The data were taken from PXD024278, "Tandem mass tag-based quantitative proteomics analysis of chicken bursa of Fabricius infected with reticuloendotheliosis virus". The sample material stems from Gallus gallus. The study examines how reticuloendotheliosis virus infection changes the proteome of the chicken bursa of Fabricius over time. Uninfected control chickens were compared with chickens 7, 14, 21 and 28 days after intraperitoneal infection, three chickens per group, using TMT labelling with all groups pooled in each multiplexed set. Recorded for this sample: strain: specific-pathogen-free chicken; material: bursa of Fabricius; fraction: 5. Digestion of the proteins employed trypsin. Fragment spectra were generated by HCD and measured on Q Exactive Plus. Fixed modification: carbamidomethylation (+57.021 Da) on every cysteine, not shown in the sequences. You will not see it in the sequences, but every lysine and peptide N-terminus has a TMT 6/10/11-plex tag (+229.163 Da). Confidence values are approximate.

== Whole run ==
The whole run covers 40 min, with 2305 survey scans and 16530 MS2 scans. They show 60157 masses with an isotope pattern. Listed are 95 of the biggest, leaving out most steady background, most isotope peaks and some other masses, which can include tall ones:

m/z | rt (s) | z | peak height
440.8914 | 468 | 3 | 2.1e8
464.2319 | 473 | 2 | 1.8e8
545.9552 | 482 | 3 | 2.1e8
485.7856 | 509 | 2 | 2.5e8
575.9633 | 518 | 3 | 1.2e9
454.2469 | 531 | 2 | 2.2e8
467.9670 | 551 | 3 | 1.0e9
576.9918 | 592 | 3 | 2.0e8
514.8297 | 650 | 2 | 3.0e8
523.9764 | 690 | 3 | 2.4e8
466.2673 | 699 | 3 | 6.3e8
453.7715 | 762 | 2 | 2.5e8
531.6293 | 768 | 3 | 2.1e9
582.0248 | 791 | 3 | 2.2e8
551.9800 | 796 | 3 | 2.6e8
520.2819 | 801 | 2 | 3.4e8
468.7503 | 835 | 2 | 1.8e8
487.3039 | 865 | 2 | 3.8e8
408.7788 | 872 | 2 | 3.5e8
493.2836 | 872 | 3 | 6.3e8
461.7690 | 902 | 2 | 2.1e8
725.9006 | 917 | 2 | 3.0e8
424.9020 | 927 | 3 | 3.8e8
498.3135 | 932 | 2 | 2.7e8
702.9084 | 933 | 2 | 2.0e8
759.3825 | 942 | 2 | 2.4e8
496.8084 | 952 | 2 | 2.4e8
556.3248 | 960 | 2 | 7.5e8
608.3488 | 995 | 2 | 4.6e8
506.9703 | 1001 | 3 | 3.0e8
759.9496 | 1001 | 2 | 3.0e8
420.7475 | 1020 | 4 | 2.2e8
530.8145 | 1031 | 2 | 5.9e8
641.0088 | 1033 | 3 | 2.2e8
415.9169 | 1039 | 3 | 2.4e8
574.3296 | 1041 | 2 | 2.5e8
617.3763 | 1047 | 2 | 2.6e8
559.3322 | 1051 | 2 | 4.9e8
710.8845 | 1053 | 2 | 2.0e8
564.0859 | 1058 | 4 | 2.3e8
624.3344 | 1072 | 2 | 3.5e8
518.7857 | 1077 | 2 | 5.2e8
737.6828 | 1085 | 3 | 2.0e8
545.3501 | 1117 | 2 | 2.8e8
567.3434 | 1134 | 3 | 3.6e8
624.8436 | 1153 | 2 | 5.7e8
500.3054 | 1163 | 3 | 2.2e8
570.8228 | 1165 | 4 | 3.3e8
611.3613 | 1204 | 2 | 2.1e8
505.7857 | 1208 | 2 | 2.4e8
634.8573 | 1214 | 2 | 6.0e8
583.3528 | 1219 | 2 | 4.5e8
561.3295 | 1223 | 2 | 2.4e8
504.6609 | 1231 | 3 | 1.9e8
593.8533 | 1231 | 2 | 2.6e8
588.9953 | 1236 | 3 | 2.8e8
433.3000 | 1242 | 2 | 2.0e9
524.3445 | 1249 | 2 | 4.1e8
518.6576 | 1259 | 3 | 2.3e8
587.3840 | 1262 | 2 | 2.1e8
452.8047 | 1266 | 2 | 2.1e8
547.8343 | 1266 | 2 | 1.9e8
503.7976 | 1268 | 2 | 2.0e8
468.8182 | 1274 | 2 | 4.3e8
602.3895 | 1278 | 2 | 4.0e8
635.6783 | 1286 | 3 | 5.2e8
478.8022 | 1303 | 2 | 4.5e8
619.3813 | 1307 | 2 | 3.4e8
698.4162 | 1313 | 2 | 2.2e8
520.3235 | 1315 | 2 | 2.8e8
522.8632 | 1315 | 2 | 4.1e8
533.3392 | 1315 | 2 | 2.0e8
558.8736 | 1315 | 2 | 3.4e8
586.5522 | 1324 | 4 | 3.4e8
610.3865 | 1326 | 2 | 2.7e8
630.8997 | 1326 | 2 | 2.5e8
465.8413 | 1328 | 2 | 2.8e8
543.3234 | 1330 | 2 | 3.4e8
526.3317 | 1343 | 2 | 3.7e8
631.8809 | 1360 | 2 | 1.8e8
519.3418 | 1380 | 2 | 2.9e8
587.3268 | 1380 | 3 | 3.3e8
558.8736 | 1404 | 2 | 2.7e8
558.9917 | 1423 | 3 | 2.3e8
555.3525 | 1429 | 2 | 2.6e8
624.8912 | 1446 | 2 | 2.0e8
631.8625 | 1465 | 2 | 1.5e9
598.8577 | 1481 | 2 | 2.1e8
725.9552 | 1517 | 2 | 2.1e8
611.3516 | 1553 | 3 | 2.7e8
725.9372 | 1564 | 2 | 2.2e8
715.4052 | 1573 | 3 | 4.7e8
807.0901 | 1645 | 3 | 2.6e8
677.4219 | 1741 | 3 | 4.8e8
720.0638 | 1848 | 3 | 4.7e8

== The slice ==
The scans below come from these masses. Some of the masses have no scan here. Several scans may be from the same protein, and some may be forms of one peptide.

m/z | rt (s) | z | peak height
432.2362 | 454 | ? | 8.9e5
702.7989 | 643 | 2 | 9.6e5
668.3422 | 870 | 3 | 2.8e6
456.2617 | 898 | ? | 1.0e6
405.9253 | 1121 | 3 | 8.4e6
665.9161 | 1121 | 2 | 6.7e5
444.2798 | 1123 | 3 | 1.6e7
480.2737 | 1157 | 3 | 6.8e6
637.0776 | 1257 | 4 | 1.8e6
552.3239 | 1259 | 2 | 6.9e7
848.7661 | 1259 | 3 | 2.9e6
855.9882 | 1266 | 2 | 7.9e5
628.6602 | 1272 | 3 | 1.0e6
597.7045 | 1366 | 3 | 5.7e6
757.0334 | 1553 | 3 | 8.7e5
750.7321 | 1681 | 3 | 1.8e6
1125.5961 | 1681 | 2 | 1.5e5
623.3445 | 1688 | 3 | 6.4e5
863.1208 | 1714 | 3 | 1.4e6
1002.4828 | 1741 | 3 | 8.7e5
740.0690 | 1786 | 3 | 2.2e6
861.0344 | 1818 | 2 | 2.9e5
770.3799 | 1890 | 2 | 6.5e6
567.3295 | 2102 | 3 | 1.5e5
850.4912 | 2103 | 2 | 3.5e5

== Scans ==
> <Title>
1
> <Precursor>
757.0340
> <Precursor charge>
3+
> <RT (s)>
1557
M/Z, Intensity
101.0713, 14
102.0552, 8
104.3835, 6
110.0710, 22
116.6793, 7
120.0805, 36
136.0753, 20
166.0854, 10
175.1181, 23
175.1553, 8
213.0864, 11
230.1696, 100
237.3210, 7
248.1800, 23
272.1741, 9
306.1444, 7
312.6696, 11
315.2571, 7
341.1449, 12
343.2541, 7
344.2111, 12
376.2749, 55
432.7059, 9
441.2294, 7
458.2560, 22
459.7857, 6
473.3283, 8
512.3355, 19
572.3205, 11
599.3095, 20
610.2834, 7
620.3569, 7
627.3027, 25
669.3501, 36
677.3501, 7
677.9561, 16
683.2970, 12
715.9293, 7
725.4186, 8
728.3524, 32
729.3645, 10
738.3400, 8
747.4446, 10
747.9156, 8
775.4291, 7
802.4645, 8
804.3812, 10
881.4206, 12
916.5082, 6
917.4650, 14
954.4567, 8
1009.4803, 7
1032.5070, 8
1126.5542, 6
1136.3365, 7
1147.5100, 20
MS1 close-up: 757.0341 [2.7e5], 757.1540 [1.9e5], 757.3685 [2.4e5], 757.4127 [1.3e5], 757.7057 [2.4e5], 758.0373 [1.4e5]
Leading candidate: NNPNPDQLN(deam)DIACLGMPR
How sure: 0.90
Peak labels:
mz,ion
101.0713,immonium Q
175.1181,y1
230.1696,intact tag
272.1741,y2
341.1449,int. PDQ
344.2111,b1
441.2294,b2-NH3
458.2560,b2
669.3501,b4
804.3812,y7
881.4206,b6
917.4650,y8
954.4567,y17-H2O²⁺
1009.4803,b7
1032.5070,y9
1147.5100,y10

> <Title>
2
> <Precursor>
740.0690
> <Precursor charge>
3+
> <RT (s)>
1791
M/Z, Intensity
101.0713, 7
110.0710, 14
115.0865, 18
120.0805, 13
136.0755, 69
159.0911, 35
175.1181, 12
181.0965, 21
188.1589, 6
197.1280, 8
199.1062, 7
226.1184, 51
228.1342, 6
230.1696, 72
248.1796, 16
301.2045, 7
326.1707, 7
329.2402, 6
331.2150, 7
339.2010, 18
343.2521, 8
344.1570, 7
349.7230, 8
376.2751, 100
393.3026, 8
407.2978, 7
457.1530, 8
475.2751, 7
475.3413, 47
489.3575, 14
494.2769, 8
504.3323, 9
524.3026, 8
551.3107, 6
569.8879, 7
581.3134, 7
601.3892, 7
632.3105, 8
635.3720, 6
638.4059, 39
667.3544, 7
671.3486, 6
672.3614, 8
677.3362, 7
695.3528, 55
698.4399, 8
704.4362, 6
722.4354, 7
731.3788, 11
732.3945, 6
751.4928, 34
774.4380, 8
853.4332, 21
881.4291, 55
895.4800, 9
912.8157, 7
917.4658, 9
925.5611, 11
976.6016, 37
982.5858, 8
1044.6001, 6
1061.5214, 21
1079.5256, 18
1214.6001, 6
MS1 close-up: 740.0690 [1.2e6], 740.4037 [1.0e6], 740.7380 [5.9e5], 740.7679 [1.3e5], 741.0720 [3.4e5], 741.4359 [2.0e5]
Leading candidate: TYSNWPTYPQLYVK
How sure: 0.99
Peak labels:
mz,ion
101.0713,immonium Q
136.0755,immonium Y
159.0911,immonium W
181.0965,int. PT-H2O
199.1062,int. PT
226.1184,int. PQ
230.1696,intact tag
331.2150,b1
339.2010,int. PQL
376.2751,y1
475.3413,y2
494.2769,b2
581.3134,b3
638.4059,y3
667.3544,a4
677.3362,b4-H2O
695.3528,b4
751.4928,y4
853.4332,a5
881.4291,b5
976.6016,y6
1061.5214,b7-H2O
1079.5256,b7

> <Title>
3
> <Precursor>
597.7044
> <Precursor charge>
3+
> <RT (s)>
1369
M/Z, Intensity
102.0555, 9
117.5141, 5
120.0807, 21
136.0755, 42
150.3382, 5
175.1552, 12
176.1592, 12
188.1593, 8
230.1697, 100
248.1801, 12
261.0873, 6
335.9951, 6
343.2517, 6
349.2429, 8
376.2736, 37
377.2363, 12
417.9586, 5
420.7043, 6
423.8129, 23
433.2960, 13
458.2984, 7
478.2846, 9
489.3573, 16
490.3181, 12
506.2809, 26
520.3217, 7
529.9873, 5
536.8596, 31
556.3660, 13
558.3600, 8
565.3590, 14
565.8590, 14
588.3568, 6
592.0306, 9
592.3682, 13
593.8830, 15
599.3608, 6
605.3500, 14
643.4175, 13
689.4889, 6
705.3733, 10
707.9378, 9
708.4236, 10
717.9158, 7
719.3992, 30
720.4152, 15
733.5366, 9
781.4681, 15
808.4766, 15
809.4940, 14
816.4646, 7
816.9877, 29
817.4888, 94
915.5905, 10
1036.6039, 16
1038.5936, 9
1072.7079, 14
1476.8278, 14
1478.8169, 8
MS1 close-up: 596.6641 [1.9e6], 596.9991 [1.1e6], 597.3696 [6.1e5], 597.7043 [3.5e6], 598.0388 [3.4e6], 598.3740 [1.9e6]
Leading candidate: FEVNPELKK
How sure: 0.99
Peak labels:
mz,ion
102.0555,immonium E
120.0807,immonium F
230.1697,intact tag
349.2429,a1
376.2736,y1
377.2363,b1
423.8129,y3²⁺
478.2846,a2
506.2809,b2
536.8596,y5²⁺
592.0306,prec-NH3³⁺
592.3682,prec-NH3³⁺ M+1
593.8830,y6²⁺
605.3500,b3
643.4175,y7²⁺
707.9378,y8²⁺
708.4236,b8²⁺
719.3992,b4
733.5366,y2
1072.7079,y5

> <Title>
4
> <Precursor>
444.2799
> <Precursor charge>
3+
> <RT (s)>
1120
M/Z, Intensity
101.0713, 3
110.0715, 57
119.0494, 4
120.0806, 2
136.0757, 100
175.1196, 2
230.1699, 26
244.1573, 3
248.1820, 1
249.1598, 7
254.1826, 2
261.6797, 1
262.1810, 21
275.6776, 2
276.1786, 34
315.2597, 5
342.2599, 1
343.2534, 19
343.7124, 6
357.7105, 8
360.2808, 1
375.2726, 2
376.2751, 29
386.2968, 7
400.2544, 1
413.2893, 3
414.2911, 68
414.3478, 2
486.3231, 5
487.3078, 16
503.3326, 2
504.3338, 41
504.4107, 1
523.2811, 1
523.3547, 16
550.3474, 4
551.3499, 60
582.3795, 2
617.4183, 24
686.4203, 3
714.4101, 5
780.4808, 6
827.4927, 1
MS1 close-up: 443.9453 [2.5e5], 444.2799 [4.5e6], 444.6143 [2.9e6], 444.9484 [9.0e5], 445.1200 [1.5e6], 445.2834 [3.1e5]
Leading candidate: LAHYLQK
How sure: 0.99
Peak labels:
mz,ion
101.0713,immonium Q
110.0715,immonium H
136.0757,immonium Y
230.1699,intact tag
244.1573,y2-NH3²⁺
276.1786,b3²⁺
315.2597,a1
343.2534,b1
357.7105,b4²⁺
376.2751,y1
386.2968,a2
414.2911,b2
486.3231,y2-H2O
487.3078,y2-NH3
504.3338,y2
523.3547,a3
551.3499,b3
617.4183,y3
686.4203,a4
714.4101,b4
780.4808,y4
827.4927,b5

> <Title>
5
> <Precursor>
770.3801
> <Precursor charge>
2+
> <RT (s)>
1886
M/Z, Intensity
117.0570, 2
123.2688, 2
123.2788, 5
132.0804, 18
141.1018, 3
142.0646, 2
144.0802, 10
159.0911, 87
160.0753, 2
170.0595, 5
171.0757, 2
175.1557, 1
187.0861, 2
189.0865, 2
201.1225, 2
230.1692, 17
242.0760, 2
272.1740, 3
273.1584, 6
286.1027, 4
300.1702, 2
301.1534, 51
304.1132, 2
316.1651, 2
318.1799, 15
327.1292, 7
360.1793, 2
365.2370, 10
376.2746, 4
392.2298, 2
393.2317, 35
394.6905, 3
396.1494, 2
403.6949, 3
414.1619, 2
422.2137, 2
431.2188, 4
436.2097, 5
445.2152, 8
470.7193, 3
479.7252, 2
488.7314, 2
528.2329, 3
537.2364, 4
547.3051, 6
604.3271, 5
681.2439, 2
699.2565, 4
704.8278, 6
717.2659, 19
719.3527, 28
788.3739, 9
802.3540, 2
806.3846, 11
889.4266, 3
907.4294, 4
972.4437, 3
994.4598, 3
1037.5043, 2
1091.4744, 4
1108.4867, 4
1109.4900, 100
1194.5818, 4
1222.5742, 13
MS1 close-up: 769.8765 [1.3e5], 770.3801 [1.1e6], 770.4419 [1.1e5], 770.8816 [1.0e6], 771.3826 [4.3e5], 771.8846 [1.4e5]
Leading candidate: YPGGDSTSDIWI
How sure: 0.99
Peak labels:
mz,ion
159.0911,immonium W
171.0757,int. ST-H2O
189.0865,int. ST
230.1692,intact tag
286.1027,int. DST-H2O
300.1702,y2-H2O
304.1132,int. DST
318.1799,y2
327.1292,int. PGGD
365.2370,a1
393.2317,b1
414.1619,int. PGGDS
547.3051,b3
604.3271,b4
719.3527,b5
788.3739,b6-H2O
806.3846,b6
889.4266,b7-H2O
907.4294,b7
994.4598,b8
1091.4744,b9-H2O
1109.4900,b9
1194.5818,a10
1222.5742,b10

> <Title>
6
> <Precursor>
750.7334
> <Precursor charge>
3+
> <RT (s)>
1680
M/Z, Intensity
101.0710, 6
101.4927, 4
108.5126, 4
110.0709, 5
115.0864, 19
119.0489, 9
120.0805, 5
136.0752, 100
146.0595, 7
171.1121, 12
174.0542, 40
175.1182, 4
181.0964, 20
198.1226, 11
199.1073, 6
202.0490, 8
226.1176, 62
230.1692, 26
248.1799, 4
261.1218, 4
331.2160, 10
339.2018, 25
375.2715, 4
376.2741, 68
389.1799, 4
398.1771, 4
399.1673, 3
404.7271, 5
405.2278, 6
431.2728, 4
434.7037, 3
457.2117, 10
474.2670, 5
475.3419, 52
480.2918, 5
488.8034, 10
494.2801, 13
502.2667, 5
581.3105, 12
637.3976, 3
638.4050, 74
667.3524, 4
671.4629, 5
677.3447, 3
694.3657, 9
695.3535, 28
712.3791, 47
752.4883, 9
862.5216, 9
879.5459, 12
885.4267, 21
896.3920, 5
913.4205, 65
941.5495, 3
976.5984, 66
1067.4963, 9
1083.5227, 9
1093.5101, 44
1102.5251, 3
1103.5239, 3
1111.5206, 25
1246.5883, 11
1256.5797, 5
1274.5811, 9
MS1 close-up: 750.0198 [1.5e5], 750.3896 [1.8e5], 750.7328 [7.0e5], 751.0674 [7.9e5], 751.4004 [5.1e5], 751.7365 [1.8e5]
Relative to scan 2, the neutral mass is about 31.99 Da heavier. Shared peaks include scan 2's b1, b2, b3, b4, y1, y2, y3 and y6. Moved by the same mass: scan 2's b5 to 913.4205, b7 to 1111.5206.
Leading candidate: TYSNW(diox)PTYPQLYVK
How sure: 0.90
Peak labels:
mz,ion
101.0710,immonium Q
136.0752,immonium Y
171.1121,int. PT-CO
181.0964,int. PT-H2O
198.1226,int. PQ-CO
199.1073,int. PT
226.1176,int. PQ
230.1692,intact tag
261.1218,int. YP
331.2160,b1
339.2018,int. PQL
376.2741,y1
389.1799,int. YPQ
475.3419,y2
480.2918,y6-NH3²⁺
488.8034,y6²⁺
494.2801,b2
502.2667,int. YPQL
581.3105,b3
638.4050,y3
677.3447,b4-H2O
695.3535,b4
862.5216,y5-NH3
879.5459,y5
885.4267,a5
896.3920,b5-NH3
913.4205,b5
976.5984,y6
1083.5227,a7
1093.5101,b7-H2O
1111.5206,b7
1246.5883,a8
1256.5797,b8-H2O
1274.5811,b8

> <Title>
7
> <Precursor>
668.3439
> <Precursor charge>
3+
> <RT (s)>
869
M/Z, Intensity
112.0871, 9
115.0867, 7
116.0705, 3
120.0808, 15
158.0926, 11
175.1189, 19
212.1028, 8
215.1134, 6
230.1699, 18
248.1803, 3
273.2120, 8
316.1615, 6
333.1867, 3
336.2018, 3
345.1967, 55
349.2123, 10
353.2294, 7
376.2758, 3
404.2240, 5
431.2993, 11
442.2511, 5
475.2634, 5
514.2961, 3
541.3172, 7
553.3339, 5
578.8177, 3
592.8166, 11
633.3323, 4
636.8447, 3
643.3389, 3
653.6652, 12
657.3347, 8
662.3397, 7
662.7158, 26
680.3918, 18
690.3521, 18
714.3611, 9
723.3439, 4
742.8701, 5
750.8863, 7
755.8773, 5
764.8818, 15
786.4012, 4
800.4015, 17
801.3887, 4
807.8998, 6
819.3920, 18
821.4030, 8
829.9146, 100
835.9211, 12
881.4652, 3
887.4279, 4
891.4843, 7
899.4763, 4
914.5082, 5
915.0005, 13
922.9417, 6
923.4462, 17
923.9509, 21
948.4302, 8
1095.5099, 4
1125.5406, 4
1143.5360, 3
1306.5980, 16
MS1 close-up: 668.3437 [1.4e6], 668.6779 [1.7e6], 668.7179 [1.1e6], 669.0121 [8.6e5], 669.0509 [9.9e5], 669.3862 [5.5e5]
Leading candidate: DPVRPNFEEGGTAATGR
How sure: 0.99
Peak labels:
mz,ion
112.0871,immonium R-NH3
120.0808,immonium F
158.0926,y1-NH3
175.1189,y1
212.1028,int. PN
215.1134,y2-NH3
230.1699,intact tag
316.1615,y3-NH3
333.1867,y3
345.1967,b1
349.2123,b4²⁺
353.2294,int. PVR
404.2240,y4
442.2511,b2
475.2634,y5
541.3172,b3
592.8166,b8²⁺
633.3323,y7
657.3347,b9²⁺
662.3397,prec-H2O³⁺
680.3918,b4-NH3
690.3521,y8
714.3611,b11²⁺
723.3439,y14-NH3²⁺
755.8773,b12-H2O²⁺
764.8818,b12²⁺
800.4015,b13²⁺
801.3887,y9-H2O
819.3920,y9
821.4030,y16-NH3²⁺
829.9146,y16²⁺
835.9211,b14²⁺
891.4843,b6-NH3
948.4302,y10
1095.5099,y11
1306.5980,y13

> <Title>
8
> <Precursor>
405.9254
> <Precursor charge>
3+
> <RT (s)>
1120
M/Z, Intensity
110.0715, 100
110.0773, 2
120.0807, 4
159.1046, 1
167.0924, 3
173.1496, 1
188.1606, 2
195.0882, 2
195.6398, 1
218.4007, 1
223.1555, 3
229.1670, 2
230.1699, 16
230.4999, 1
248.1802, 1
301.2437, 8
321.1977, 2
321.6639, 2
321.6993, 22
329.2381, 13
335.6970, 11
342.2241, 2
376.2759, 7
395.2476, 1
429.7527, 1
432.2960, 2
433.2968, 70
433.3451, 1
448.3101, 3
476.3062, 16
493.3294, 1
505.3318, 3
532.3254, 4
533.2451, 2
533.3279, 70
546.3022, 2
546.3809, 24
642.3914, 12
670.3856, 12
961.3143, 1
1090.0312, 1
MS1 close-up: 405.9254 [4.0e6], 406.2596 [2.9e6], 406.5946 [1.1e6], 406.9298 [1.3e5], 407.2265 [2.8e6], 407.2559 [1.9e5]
Leading candidate: VFGHIGK
How sure: 0.99
Peak labels:
mz,ion
110.0715,immonium H
120.0807,immonium F
167.0924,int. GH-CO
195.0882,int. GH
230.1699,intact tag
301.2437,a1
329.2381,b1
335.6970,b4²⁺
342.2241,y4²⁺
376.2759,y1
433.2968,y2
448.3101,a2
476.3062,b2
505.3318,a3
533.3279,b3
546.3809,y3
642.3914,a4
670.3856,b4

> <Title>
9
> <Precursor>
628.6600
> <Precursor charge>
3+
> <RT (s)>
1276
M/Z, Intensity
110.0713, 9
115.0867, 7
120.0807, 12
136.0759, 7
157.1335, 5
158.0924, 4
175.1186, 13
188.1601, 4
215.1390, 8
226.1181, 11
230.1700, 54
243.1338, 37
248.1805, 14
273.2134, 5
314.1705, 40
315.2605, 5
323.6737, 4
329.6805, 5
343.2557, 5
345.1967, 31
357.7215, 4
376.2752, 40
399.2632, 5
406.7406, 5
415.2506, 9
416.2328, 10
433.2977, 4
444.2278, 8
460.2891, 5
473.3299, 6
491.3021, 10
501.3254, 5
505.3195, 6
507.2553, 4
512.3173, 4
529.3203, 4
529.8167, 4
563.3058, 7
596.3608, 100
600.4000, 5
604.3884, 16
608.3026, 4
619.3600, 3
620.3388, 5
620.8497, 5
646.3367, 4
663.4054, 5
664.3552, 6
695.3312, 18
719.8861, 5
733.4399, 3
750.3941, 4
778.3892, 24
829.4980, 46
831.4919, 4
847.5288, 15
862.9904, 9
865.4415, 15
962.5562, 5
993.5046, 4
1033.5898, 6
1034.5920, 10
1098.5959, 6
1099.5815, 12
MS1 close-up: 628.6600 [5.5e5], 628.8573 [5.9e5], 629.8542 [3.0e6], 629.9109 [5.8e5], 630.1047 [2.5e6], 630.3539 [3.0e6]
Leading candidate: GEFTNLQGISTSSTGR
How sure: 0.99
Peak labels:
mz,ion
120.0807,immonium F
158.0924,y1-NH3
175.1186,y1
230.1700,intact tag
416.2328,b2
507.2553,y5
563.3058,b3
608.3026,y6
646.3367,b4-H2O
664.3552,b4
695.3312,y7
778.3892,b5
865.4415,y9
993.5046,y10

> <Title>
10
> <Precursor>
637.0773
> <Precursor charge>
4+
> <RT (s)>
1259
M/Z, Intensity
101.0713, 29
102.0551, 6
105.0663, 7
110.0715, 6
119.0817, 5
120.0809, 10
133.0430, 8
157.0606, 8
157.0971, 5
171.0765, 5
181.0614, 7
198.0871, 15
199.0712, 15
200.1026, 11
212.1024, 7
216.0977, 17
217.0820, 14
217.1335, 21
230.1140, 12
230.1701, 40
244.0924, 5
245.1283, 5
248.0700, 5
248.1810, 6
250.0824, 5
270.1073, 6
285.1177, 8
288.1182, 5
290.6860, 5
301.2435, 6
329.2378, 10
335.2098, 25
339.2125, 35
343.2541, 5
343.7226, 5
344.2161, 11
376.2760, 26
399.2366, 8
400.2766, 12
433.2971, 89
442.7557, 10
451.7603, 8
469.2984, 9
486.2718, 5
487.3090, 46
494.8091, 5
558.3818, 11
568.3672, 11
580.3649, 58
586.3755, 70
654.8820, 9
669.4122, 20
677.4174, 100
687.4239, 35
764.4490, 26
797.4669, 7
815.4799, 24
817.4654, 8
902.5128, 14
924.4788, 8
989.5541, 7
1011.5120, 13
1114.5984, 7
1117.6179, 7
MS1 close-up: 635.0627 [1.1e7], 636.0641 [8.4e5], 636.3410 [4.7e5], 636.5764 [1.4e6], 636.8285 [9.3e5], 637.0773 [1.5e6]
Leading candidate: VASVTQSSQSEAQSCSPFGK isolated at M+2
How sure: 0.99
Peak labels:
mz,ion
101.0713,immonium Q
102.0551,immonium E
120.0809,immonium F
133.0430,immonium C(cam)
198.0871,int. QS-H2O
199.0712,int. SE-H2O
200.1026,int. AQ
212.1024,int. TQ-H2O
216.0977,int. QS
217.0820,int. SE
217.1335,int. PF-CO
230.1140,int. TQ
230.1701,intact tag
245.1283,int. PF
248.0700,int. SC
270.1073,int. SEA-H2O
288.1182,int. SEA
290.6860,y3²⁺
301.2435,a1
329.2378,b1
339.2125,y4²⁺
376.2760,y1
400.2766,b2
433.2971,y2
469.2984,b3-H2O
487.3090,b3
558.3818,a4
568.3672,b4-H2O
580.3649,y3
586.3755,b4
669.4122,b5-H2O
677.4174,y4
687.4239,b5
764.4490,y5
797.4669,b6-H2O
815.4799,b6
902.5128,b7
924.4788,y6
989.5541,b8
1011.5120,y7

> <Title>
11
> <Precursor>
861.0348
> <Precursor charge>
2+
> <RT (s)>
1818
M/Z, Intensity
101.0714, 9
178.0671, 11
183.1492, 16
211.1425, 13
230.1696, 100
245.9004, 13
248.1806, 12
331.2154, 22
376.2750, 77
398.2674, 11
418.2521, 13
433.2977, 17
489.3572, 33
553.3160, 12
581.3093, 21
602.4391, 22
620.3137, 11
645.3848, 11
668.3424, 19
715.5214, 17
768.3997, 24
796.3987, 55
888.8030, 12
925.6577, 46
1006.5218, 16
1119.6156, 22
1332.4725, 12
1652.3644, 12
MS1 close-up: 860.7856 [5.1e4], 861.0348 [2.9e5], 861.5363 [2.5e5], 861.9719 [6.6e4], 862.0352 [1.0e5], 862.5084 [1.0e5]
Leading candidate: TSYSQPILLLK
How sure: 0.99
Peak labels:
mz,ion
101.0714,immonium Q
183.1492,int. PI-CO
211.1425,int. PI
230.1696,intact tag
331.2154,b1
376.2750,y1
489.3572,y2
553.3160,a3
581.3093,b3
602.4391,y3
668.3424,b4
715.5214,y4
768.3997,a5
796.3987,b5
925.6577,y6
1119.6156,b8

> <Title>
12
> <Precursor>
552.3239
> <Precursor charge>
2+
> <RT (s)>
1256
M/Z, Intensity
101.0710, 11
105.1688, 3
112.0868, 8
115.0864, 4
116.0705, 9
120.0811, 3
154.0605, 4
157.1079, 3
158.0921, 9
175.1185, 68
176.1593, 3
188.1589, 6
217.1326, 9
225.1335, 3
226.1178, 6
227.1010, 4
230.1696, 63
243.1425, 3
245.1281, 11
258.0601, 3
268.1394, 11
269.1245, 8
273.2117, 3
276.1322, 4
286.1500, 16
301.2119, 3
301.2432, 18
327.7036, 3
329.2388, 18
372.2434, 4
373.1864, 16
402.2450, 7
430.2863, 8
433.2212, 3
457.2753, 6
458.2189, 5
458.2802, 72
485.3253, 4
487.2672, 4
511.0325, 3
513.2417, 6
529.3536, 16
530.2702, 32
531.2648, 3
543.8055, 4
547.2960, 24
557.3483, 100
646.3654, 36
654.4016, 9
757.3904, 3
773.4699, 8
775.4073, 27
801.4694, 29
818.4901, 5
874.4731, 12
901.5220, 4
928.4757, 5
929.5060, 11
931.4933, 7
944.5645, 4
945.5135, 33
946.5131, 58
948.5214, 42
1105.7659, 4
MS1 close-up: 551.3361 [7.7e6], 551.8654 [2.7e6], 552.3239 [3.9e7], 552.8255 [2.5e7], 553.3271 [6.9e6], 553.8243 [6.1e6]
Leading candidate: VEVPFQR
How sure: 0.99
Peak labels:
mz,ion
101.0710,immonium Q
112.0868,immonium R-NH3
120.0811,immonium F
157.1079,y1-H2O
158.0921,y1-NH3
175.1185,y1
217.1326,int. PF-CO
230.1696,intact tag
245.1281,int. PF
276.1322,int. FQ
286.1500,y2-NH3
301.2432,a1
329.2388,b1
373.1864,int. PFQ
430.2863,a2
433.2212,y3-NH3
458.2802,b2
529.3536,a3
530.2702,y4-NH3
543.8055,prec-NH3²⁺
547.2960,y4
557.3483,b3
646.3654,y5
654.4016,b4
757.3904,y6-H2O
773.4699,a5
775.4073,y6
801.4694,b5

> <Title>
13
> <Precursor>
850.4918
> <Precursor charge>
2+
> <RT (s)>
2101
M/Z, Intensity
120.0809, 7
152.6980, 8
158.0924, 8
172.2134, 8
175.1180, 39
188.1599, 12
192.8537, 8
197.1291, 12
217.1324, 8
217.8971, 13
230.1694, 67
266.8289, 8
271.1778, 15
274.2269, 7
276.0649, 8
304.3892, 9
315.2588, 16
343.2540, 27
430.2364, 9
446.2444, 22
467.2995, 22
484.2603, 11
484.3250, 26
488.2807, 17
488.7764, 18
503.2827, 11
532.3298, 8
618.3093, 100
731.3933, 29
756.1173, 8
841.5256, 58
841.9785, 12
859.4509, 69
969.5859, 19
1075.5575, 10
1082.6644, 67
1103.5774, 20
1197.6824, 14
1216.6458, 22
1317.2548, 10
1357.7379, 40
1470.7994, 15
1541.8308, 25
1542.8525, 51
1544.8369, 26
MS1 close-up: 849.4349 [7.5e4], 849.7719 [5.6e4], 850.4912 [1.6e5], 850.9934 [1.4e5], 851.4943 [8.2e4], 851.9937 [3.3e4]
Leading candidate: LCDIQPFLPVLR
How sure: 0.99
Peak labels:
mz,ion
120.0809,immonium F
158.0924,y1-NH3
175.1180,y1
197.1291,int. PV
230.1694,intact tag
271.1778,y2-NH3
276.0649,int. CD
315.2588,a1
343.2540,b1
467.2995,y4-NH3
484.3250,y4
503.2827,b2
618.3093,b3
731.3933,b4
841.5256,y7
841.9785,prec-NH3²⁺
859.4509,b5
969.5859,y8
1082.6644,y9
1103.5774,b7
1197.6824,y10
1216.6458,b8
1357.7379,y11

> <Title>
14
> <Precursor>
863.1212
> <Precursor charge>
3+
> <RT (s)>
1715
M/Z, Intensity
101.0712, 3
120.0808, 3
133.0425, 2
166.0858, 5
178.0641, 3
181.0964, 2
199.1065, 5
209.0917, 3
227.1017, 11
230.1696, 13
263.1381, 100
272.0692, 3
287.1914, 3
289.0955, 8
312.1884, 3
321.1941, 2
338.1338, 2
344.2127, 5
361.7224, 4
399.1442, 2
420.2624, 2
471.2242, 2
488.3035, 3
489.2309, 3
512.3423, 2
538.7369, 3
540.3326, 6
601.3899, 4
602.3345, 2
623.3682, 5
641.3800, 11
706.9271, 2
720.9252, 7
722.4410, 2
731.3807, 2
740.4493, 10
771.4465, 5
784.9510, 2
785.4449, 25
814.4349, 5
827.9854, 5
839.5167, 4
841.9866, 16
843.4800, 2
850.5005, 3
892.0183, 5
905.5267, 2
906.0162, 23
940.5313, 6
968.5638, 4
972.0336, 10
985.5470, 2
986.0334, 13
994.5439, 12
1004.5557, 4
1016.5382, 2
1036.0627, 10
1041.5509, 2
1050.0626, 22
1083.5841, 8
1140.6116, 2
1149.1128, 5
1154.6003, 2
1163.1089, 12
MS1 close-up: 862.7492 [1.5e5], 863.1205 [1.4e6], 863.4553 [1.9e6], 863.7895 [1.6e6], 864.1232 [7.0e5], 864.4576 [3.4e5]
Leading candidate: GGPVTVVEDKELQCQPEPF
How sure: 0.99
Peak labels:
mz,ion
101.0712,immonium Q
120.0808,immonium F
133.0425,immonium C(cam)
166.0858,y1
199.1065,int. PE-CO
209.0917,int. PE-H2O
227.1017,int. PE
230.1696,intact tag
263.1381,y2
287.1914,b1
289.0955,int. QC
344.2127,b2
471.2242,y4-H2O
489.2309,y4
540.3326,b4
602.3345,int. EDK
623.3682,b5-H2O
641.3800,b5
720.9252,b10²⁺
722.4410,b6-H2O
740.4493,b6
785.4449,b11²⁺
839.5167,b7
841.9866,b12²⁺
906.0162,b13²⁺
968.5638,b8
986.0334,b14²⁺
1041.5509,b15-NH3²⁺
1050.0626,b15²⁺
1083.5841,b9
1154.6003,b17-NH3²⁺
1163.1089,b17²⁺

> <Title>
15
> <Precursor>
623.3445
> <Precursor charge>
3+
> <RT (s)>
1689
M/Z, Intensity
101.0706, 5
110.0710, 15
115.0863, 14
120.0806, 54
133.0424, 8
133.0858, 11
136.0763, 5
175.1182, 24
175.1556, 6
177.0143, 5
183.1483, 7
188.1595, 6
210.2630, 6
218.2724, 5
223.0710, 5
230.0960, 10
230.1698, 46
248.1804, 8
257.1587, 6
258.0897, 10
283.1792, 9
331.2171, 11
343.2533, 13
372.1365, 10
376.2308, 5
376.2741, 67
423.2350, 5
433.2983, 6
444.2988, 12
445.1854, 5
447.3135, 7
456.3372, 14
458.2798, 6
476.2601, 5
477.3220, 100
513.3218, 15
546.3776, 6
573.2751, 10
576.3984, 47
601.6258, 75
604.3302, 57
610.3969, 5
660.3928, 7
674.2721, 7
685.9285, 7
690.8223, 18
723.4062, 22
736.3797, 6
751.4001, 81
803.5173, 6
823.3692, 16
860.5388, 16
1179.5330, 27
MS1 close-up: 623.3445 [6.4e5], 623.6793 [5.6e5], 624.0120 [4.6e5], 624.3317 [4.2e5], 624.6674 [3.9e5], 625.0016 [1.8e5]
Leading candidate: TLCFPCGGGLVTK
How sure: 0.99
Peak labels:
mz,ion
120.0806,immonium F
133.0424,immonium C(cam)
230.0960,int. PC-CO
230.1698,intact tag
258.0897,int. PC
331.2171,b1
376.2741,y1
444.2988,b2
477.3220,y2
604.3302,b3
723.4062,a4
751.4001,b4
803.5173,y6
860.5388,y7

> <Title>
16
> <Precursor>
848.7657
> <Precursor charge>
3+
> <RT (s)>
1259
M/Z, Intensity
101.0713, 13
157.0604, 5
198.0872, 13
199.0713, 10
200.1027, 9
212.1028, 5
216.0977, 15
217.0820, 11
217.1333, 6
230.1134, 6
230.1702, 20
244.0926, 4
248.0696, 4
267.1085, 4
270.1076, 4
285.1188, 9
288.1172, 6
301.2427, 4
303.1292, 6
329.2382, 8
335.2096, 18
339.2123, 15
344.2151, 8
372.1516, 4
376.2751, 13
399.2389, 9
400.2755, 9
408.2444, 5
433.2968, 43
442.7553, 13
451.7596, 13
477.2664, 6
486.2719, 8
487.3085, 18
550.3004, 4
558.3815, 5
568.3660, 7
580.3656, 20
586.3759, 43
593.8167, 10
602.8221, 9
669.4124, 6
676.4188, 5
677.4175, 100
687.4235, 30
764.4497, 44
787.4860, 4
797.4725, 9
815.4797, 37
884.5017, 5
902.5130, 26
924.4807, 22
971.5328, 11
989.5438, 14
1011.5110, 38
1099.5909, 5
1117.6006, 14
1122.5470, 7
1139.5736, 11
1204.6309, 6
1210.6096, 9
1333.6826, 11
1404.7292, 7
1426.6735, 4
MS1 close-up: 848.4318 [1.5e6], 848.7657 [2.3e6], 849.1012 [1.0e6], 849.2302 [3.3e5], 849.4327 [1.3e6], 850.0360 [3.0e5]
Leading candidate: VASVTQSSQSEAQSCSPFGK isolated at M+1
How sure: 0.99
Peak labels:
mz,ion
101.0713,immonium Q
198.0872,int. QS-H2O
199.0713,int. SE-H2O
200.1027,int. AQ
212.1028,int. TQ-H2O
216.0977,int. QS
217.0820,int. SE
230.1134,int. TQ
230.1702,intact tag
248.0696,int. SC
270.1076,int. SEA-H2O
285.1188,int. QSS-H2O
288.1172,int. SEA
301.2427,a1
303.1292,int. QSS
329.2382,b1
339.2123,y4²⁺
376.2751,y1
400.2755,b2
433.2968,y2
487.3085,b3
558.3815,a4
568.3660,b4-H2O
580.3656,y3
586.3759,b4
669.4124,b5-H2O
677.4175,y4
687.4235,b5
764.4497,y5
787.4860,a6
797.4725,b6-H2O
815.4797,b6
884.5017,b7-H2O
902.5130,b7
924.4807,y6
971.5328,b8-H2O
989.5438,b8
1011.5110,y7
1099.5909,b9-H2O
1117.6006,b9
1122.5470,y8-NH3
1139.5736,y8
1204.6309,b10
1210.6096,y9
1333.6826,b11
1426.6735,y11

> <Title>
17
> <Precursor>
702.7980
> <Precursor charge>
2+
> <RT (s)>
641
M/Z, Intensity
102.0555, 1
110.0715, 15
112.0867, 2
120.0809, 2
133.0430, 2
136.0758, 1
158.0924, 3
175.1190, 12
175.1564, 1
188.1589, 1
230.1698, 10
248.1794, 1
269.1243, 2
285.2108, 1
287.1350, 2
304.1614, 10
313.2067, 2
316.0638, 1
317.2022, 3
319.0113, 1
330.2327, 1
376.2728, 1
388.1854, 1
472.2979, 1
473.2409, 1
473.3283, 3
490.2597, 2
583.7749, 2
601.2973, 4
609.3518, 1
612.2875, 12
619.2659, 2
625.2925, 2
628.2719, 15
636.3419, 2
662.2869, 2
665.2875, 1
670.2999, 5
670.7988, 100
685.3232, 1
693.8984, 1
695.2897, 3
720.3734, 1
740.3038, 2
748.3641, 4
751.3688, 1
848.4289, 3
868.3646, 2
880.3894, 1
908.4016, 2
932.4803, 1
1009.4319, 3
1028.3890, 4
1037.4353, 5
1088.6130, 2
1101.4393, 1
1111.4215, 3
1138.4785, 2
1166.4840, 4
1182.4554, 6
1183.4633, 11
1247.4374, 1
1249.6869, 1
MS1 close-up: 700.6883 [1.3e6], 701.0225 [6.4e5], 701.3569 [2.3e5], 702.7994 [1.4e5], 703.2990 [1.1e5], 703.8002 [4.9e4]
Leading candidate: M(ox)CQFCEER
How sure: 0.90
Peak labels:
mz,ion
102.0555,immonium E
112.0867,immonium R-NH3
120.0809,immonium F
133.0430,immonium C(cam)
158.0924,y1-NH3
175.1190,y1
230.1698,intact tag
287.1350,y2-NH3
304.1614,y2
473.2409,b2-CH4SO
601.2973,b3-CH4SO
665.2875,b3
670.7988,prec-CH4SO²⁺
740.3038,y5
748.3641,b4-CH4SO
868.3646,y6
908.4016,b5-CH4SO
1028.3890,y7
1037.4353,b6-CH4SO
1101.4393,b6
1166.4840,b7-CH4SO

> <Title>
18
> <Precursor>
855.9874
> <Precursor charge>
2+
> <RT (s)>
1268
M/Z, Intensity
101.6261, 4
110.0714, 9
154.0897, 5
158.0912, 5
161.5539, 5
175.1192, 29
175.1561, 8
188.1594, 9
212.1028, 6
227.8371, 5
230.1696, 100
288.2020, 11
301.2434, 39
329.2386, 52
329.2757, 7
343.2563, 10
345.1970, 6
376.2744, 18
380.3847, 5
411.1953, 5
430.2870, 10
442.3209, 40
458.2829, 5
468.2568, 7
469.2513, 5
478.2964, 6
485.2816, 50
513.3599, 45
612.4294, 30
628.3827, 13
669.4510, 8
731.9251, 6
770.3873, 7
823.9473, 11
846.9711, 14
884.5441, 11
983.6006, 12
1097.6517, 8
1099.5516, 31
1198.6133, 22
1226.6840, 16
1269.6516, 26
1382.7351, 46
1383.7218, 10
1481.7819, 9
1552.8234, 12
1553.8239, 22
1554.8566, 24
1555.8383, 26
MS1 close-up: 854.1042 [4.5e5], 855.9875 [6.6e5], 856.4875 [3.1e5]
Leading candidate: VLAVGSQVNEPNVR
How sure: 0.99
Peak labels:
mz,ion
158.0912,y1-NH3
175.1192,y1
212.1028,int. PN
230.1696,intact tag
301.2434,a1
329.2386,b1
442.3209,b2
468.2568,y4-NH3
469.2513,y8-H2O²⁺
485.2816,y4
513.3599,b3
612.4294,b4
669.4510,b5
846.9711,prec-H2O²⁺
884.5441,b7
983.6006,b8
1097.6517,b9
1099.5516,y10
1198.6133,y11
1226.6840,b10
1269.6516,y12
1382.7351,y13

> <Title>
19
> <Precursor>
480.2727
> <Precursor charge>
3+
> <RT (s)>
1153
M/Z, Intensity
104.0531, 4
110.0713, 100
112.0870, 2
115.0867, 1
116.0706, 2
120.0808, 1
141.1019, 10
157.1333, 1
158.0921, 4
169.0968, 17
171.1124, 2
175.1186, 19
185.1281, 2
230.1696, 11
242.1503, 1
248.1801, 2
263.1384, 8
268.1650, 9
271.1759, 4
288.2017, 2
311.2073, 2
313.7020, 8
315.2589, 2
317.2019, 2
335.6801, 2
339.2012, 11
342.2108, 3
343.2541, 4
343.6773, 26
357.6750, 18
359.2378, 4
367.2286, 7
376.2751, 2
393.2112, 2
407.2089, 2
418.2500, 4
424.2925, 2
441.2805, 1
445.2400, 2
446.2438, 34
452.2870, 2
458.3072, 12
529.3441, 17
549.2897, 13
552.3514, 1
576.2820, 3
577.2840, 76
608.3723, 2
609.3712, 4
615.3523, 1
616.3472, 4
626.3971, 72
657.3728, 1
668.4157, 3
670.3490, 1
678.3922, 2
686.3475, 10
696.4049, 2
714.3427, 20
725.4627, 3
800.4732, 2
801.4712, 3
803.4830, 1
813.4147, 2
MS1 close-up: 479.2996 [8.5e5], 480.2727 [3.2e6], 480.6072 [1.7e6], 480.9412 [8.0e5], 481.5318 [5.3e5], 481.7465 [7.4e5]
Leading candidate: SEMHVPAVALR
How sure: 0.99
Peak labels:
mz,ion
104.0531,immonium M
110.0713,immonium H
112.0870,immonium R-NH3
141.1019,int. PA-CO
157.1333,int. AL-CO
158.0921,y1-NH3
169.0968,int. PA
171.1124,int. AV
175.1186,y1
185.1281,int. AL
230.1696,intact tag
242.1503,int. AVA
268.1650,int. VPA
271.1759,y2-NH3
288.2017,y2
313.7020,y6²⁺
317.2019,b1
339.2012,int. PAVA
342.2108,y3-NH3
357.6750,b4²⁺
359.2378,y3
407.2089,b5²⁺
418.2500,a2
441.2805,y4-NH3
446.2438,b2
452.2870,int. PAVAL
458.3072,y4
529.3441,y5
549.2897,a3
577.2840,b3
609.3712,y6-NH3
626.3971,y6
686.3475,a4
714.3427,b4
725.4627,y7
813.4147,b5

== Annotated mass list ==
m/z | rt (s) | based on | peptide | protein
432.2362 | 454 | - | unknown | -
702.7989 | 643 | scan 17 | M(ox)CQFCEER | PIK3CD
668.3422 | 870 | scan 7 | DPVRPNFEEGGTAATGR | GIGYF2
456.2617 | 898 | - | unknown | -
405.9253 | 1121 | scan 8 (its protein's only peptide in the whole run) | VFGHIGK | Proteasome assembly chaperone 1 (Q5F3H4) (rests on one peptide)
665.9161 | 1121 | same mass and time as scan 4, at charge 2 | LAHYLQK | CTPS1
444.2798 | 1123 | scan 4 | LAHYLQK | CTPS1
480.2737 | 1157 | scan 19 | SEMHVPAVALR | PIK3CD
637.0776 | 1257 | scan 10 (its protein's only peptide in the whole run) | VASVTQSSQSEAQSCSPFGK isolated at M+2 | MPP1 (rests on one peptide)
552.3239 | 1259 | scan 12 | VEVPFQR | COL6A1
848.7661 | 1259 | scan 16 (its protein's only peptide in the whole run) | VASVTQSSQSEAQSCSPFGK isolated at M+1 | MPP1 (rests on one peptide)
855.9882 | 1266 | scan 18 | VLAVGSQVNEPNVR | COL6A1
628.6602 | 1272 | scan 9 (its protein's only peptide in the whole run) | GEFTNLQGISTSSTGR | TRIM3 (rests on one peptide)
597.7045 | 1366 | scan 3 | FEVNPELKK | CTPS1
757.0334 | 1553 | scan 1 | NNPNPDQLN(deam)DIACLGMPR | COL6A1
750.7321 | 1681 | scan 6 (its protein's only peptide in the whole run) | TYSNW(diox)PTYPQLYVK | GLRX3 (rests on one peptide)
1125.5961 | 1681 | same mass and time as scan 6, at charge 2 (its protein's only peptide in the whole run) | TYSNW(diox)PTYPQLYVK | GLRX3 (rests on one peptide)
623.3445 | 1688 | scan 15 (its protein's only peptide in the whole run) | TLCFPCGGGLVTK | SCUBE1 (rests on one peptide)
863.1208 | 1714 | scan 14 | GGPVTVVEDKELQCQPEPF | SELENBP1
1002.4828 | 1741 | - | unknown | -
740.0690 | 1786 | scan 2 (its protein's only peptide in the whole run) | TYSNWPTYPQLYVK | GLRX3 (rests on one peptide)
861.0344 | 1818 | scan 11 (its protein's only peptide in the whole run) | TSYSQPILLLK | TRAIL-LIKE (rests on one peptide)
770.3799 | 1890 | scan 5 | YPGGDSTSDIWI | SELENBP1
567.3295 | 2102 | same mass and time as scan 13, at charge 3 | LCDIQPFLPVLR | PIK3CD
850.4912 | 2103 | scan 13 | LCDIQPFLPVLR | PIK3CD

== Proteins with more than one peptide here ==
- Scans 1, 12 and 18: 3 peptides of Collagen alpha-1(VI) chain (COL6A1, P20785). These scans cover residues 760-777, 880-886 and 962-975 of its 1019 residues.
- Scans 3 and 4: 2 peptides of CTP synthase (CTPS1, A0A1D5PSR2). These scans cover residues 510-518 and 579-585 of its 619 residues.
- Scans 5 and 14: 2 peptides of Methanethiol oxidase (SELENBP1, A0A8V1ABZ5). These scans cover residues 343-361 and 446-457 of its 457 residues.
- Scans 13, 17 and 19: 3 peptides of Phosphatidylinositol 4,5-bisphosphate 3-kinase catalytic subunit delta isoform (PIK3CD, F1NHX1). These scans cover residues 89-100, 143-150 and 656-666 of its 1046 residues.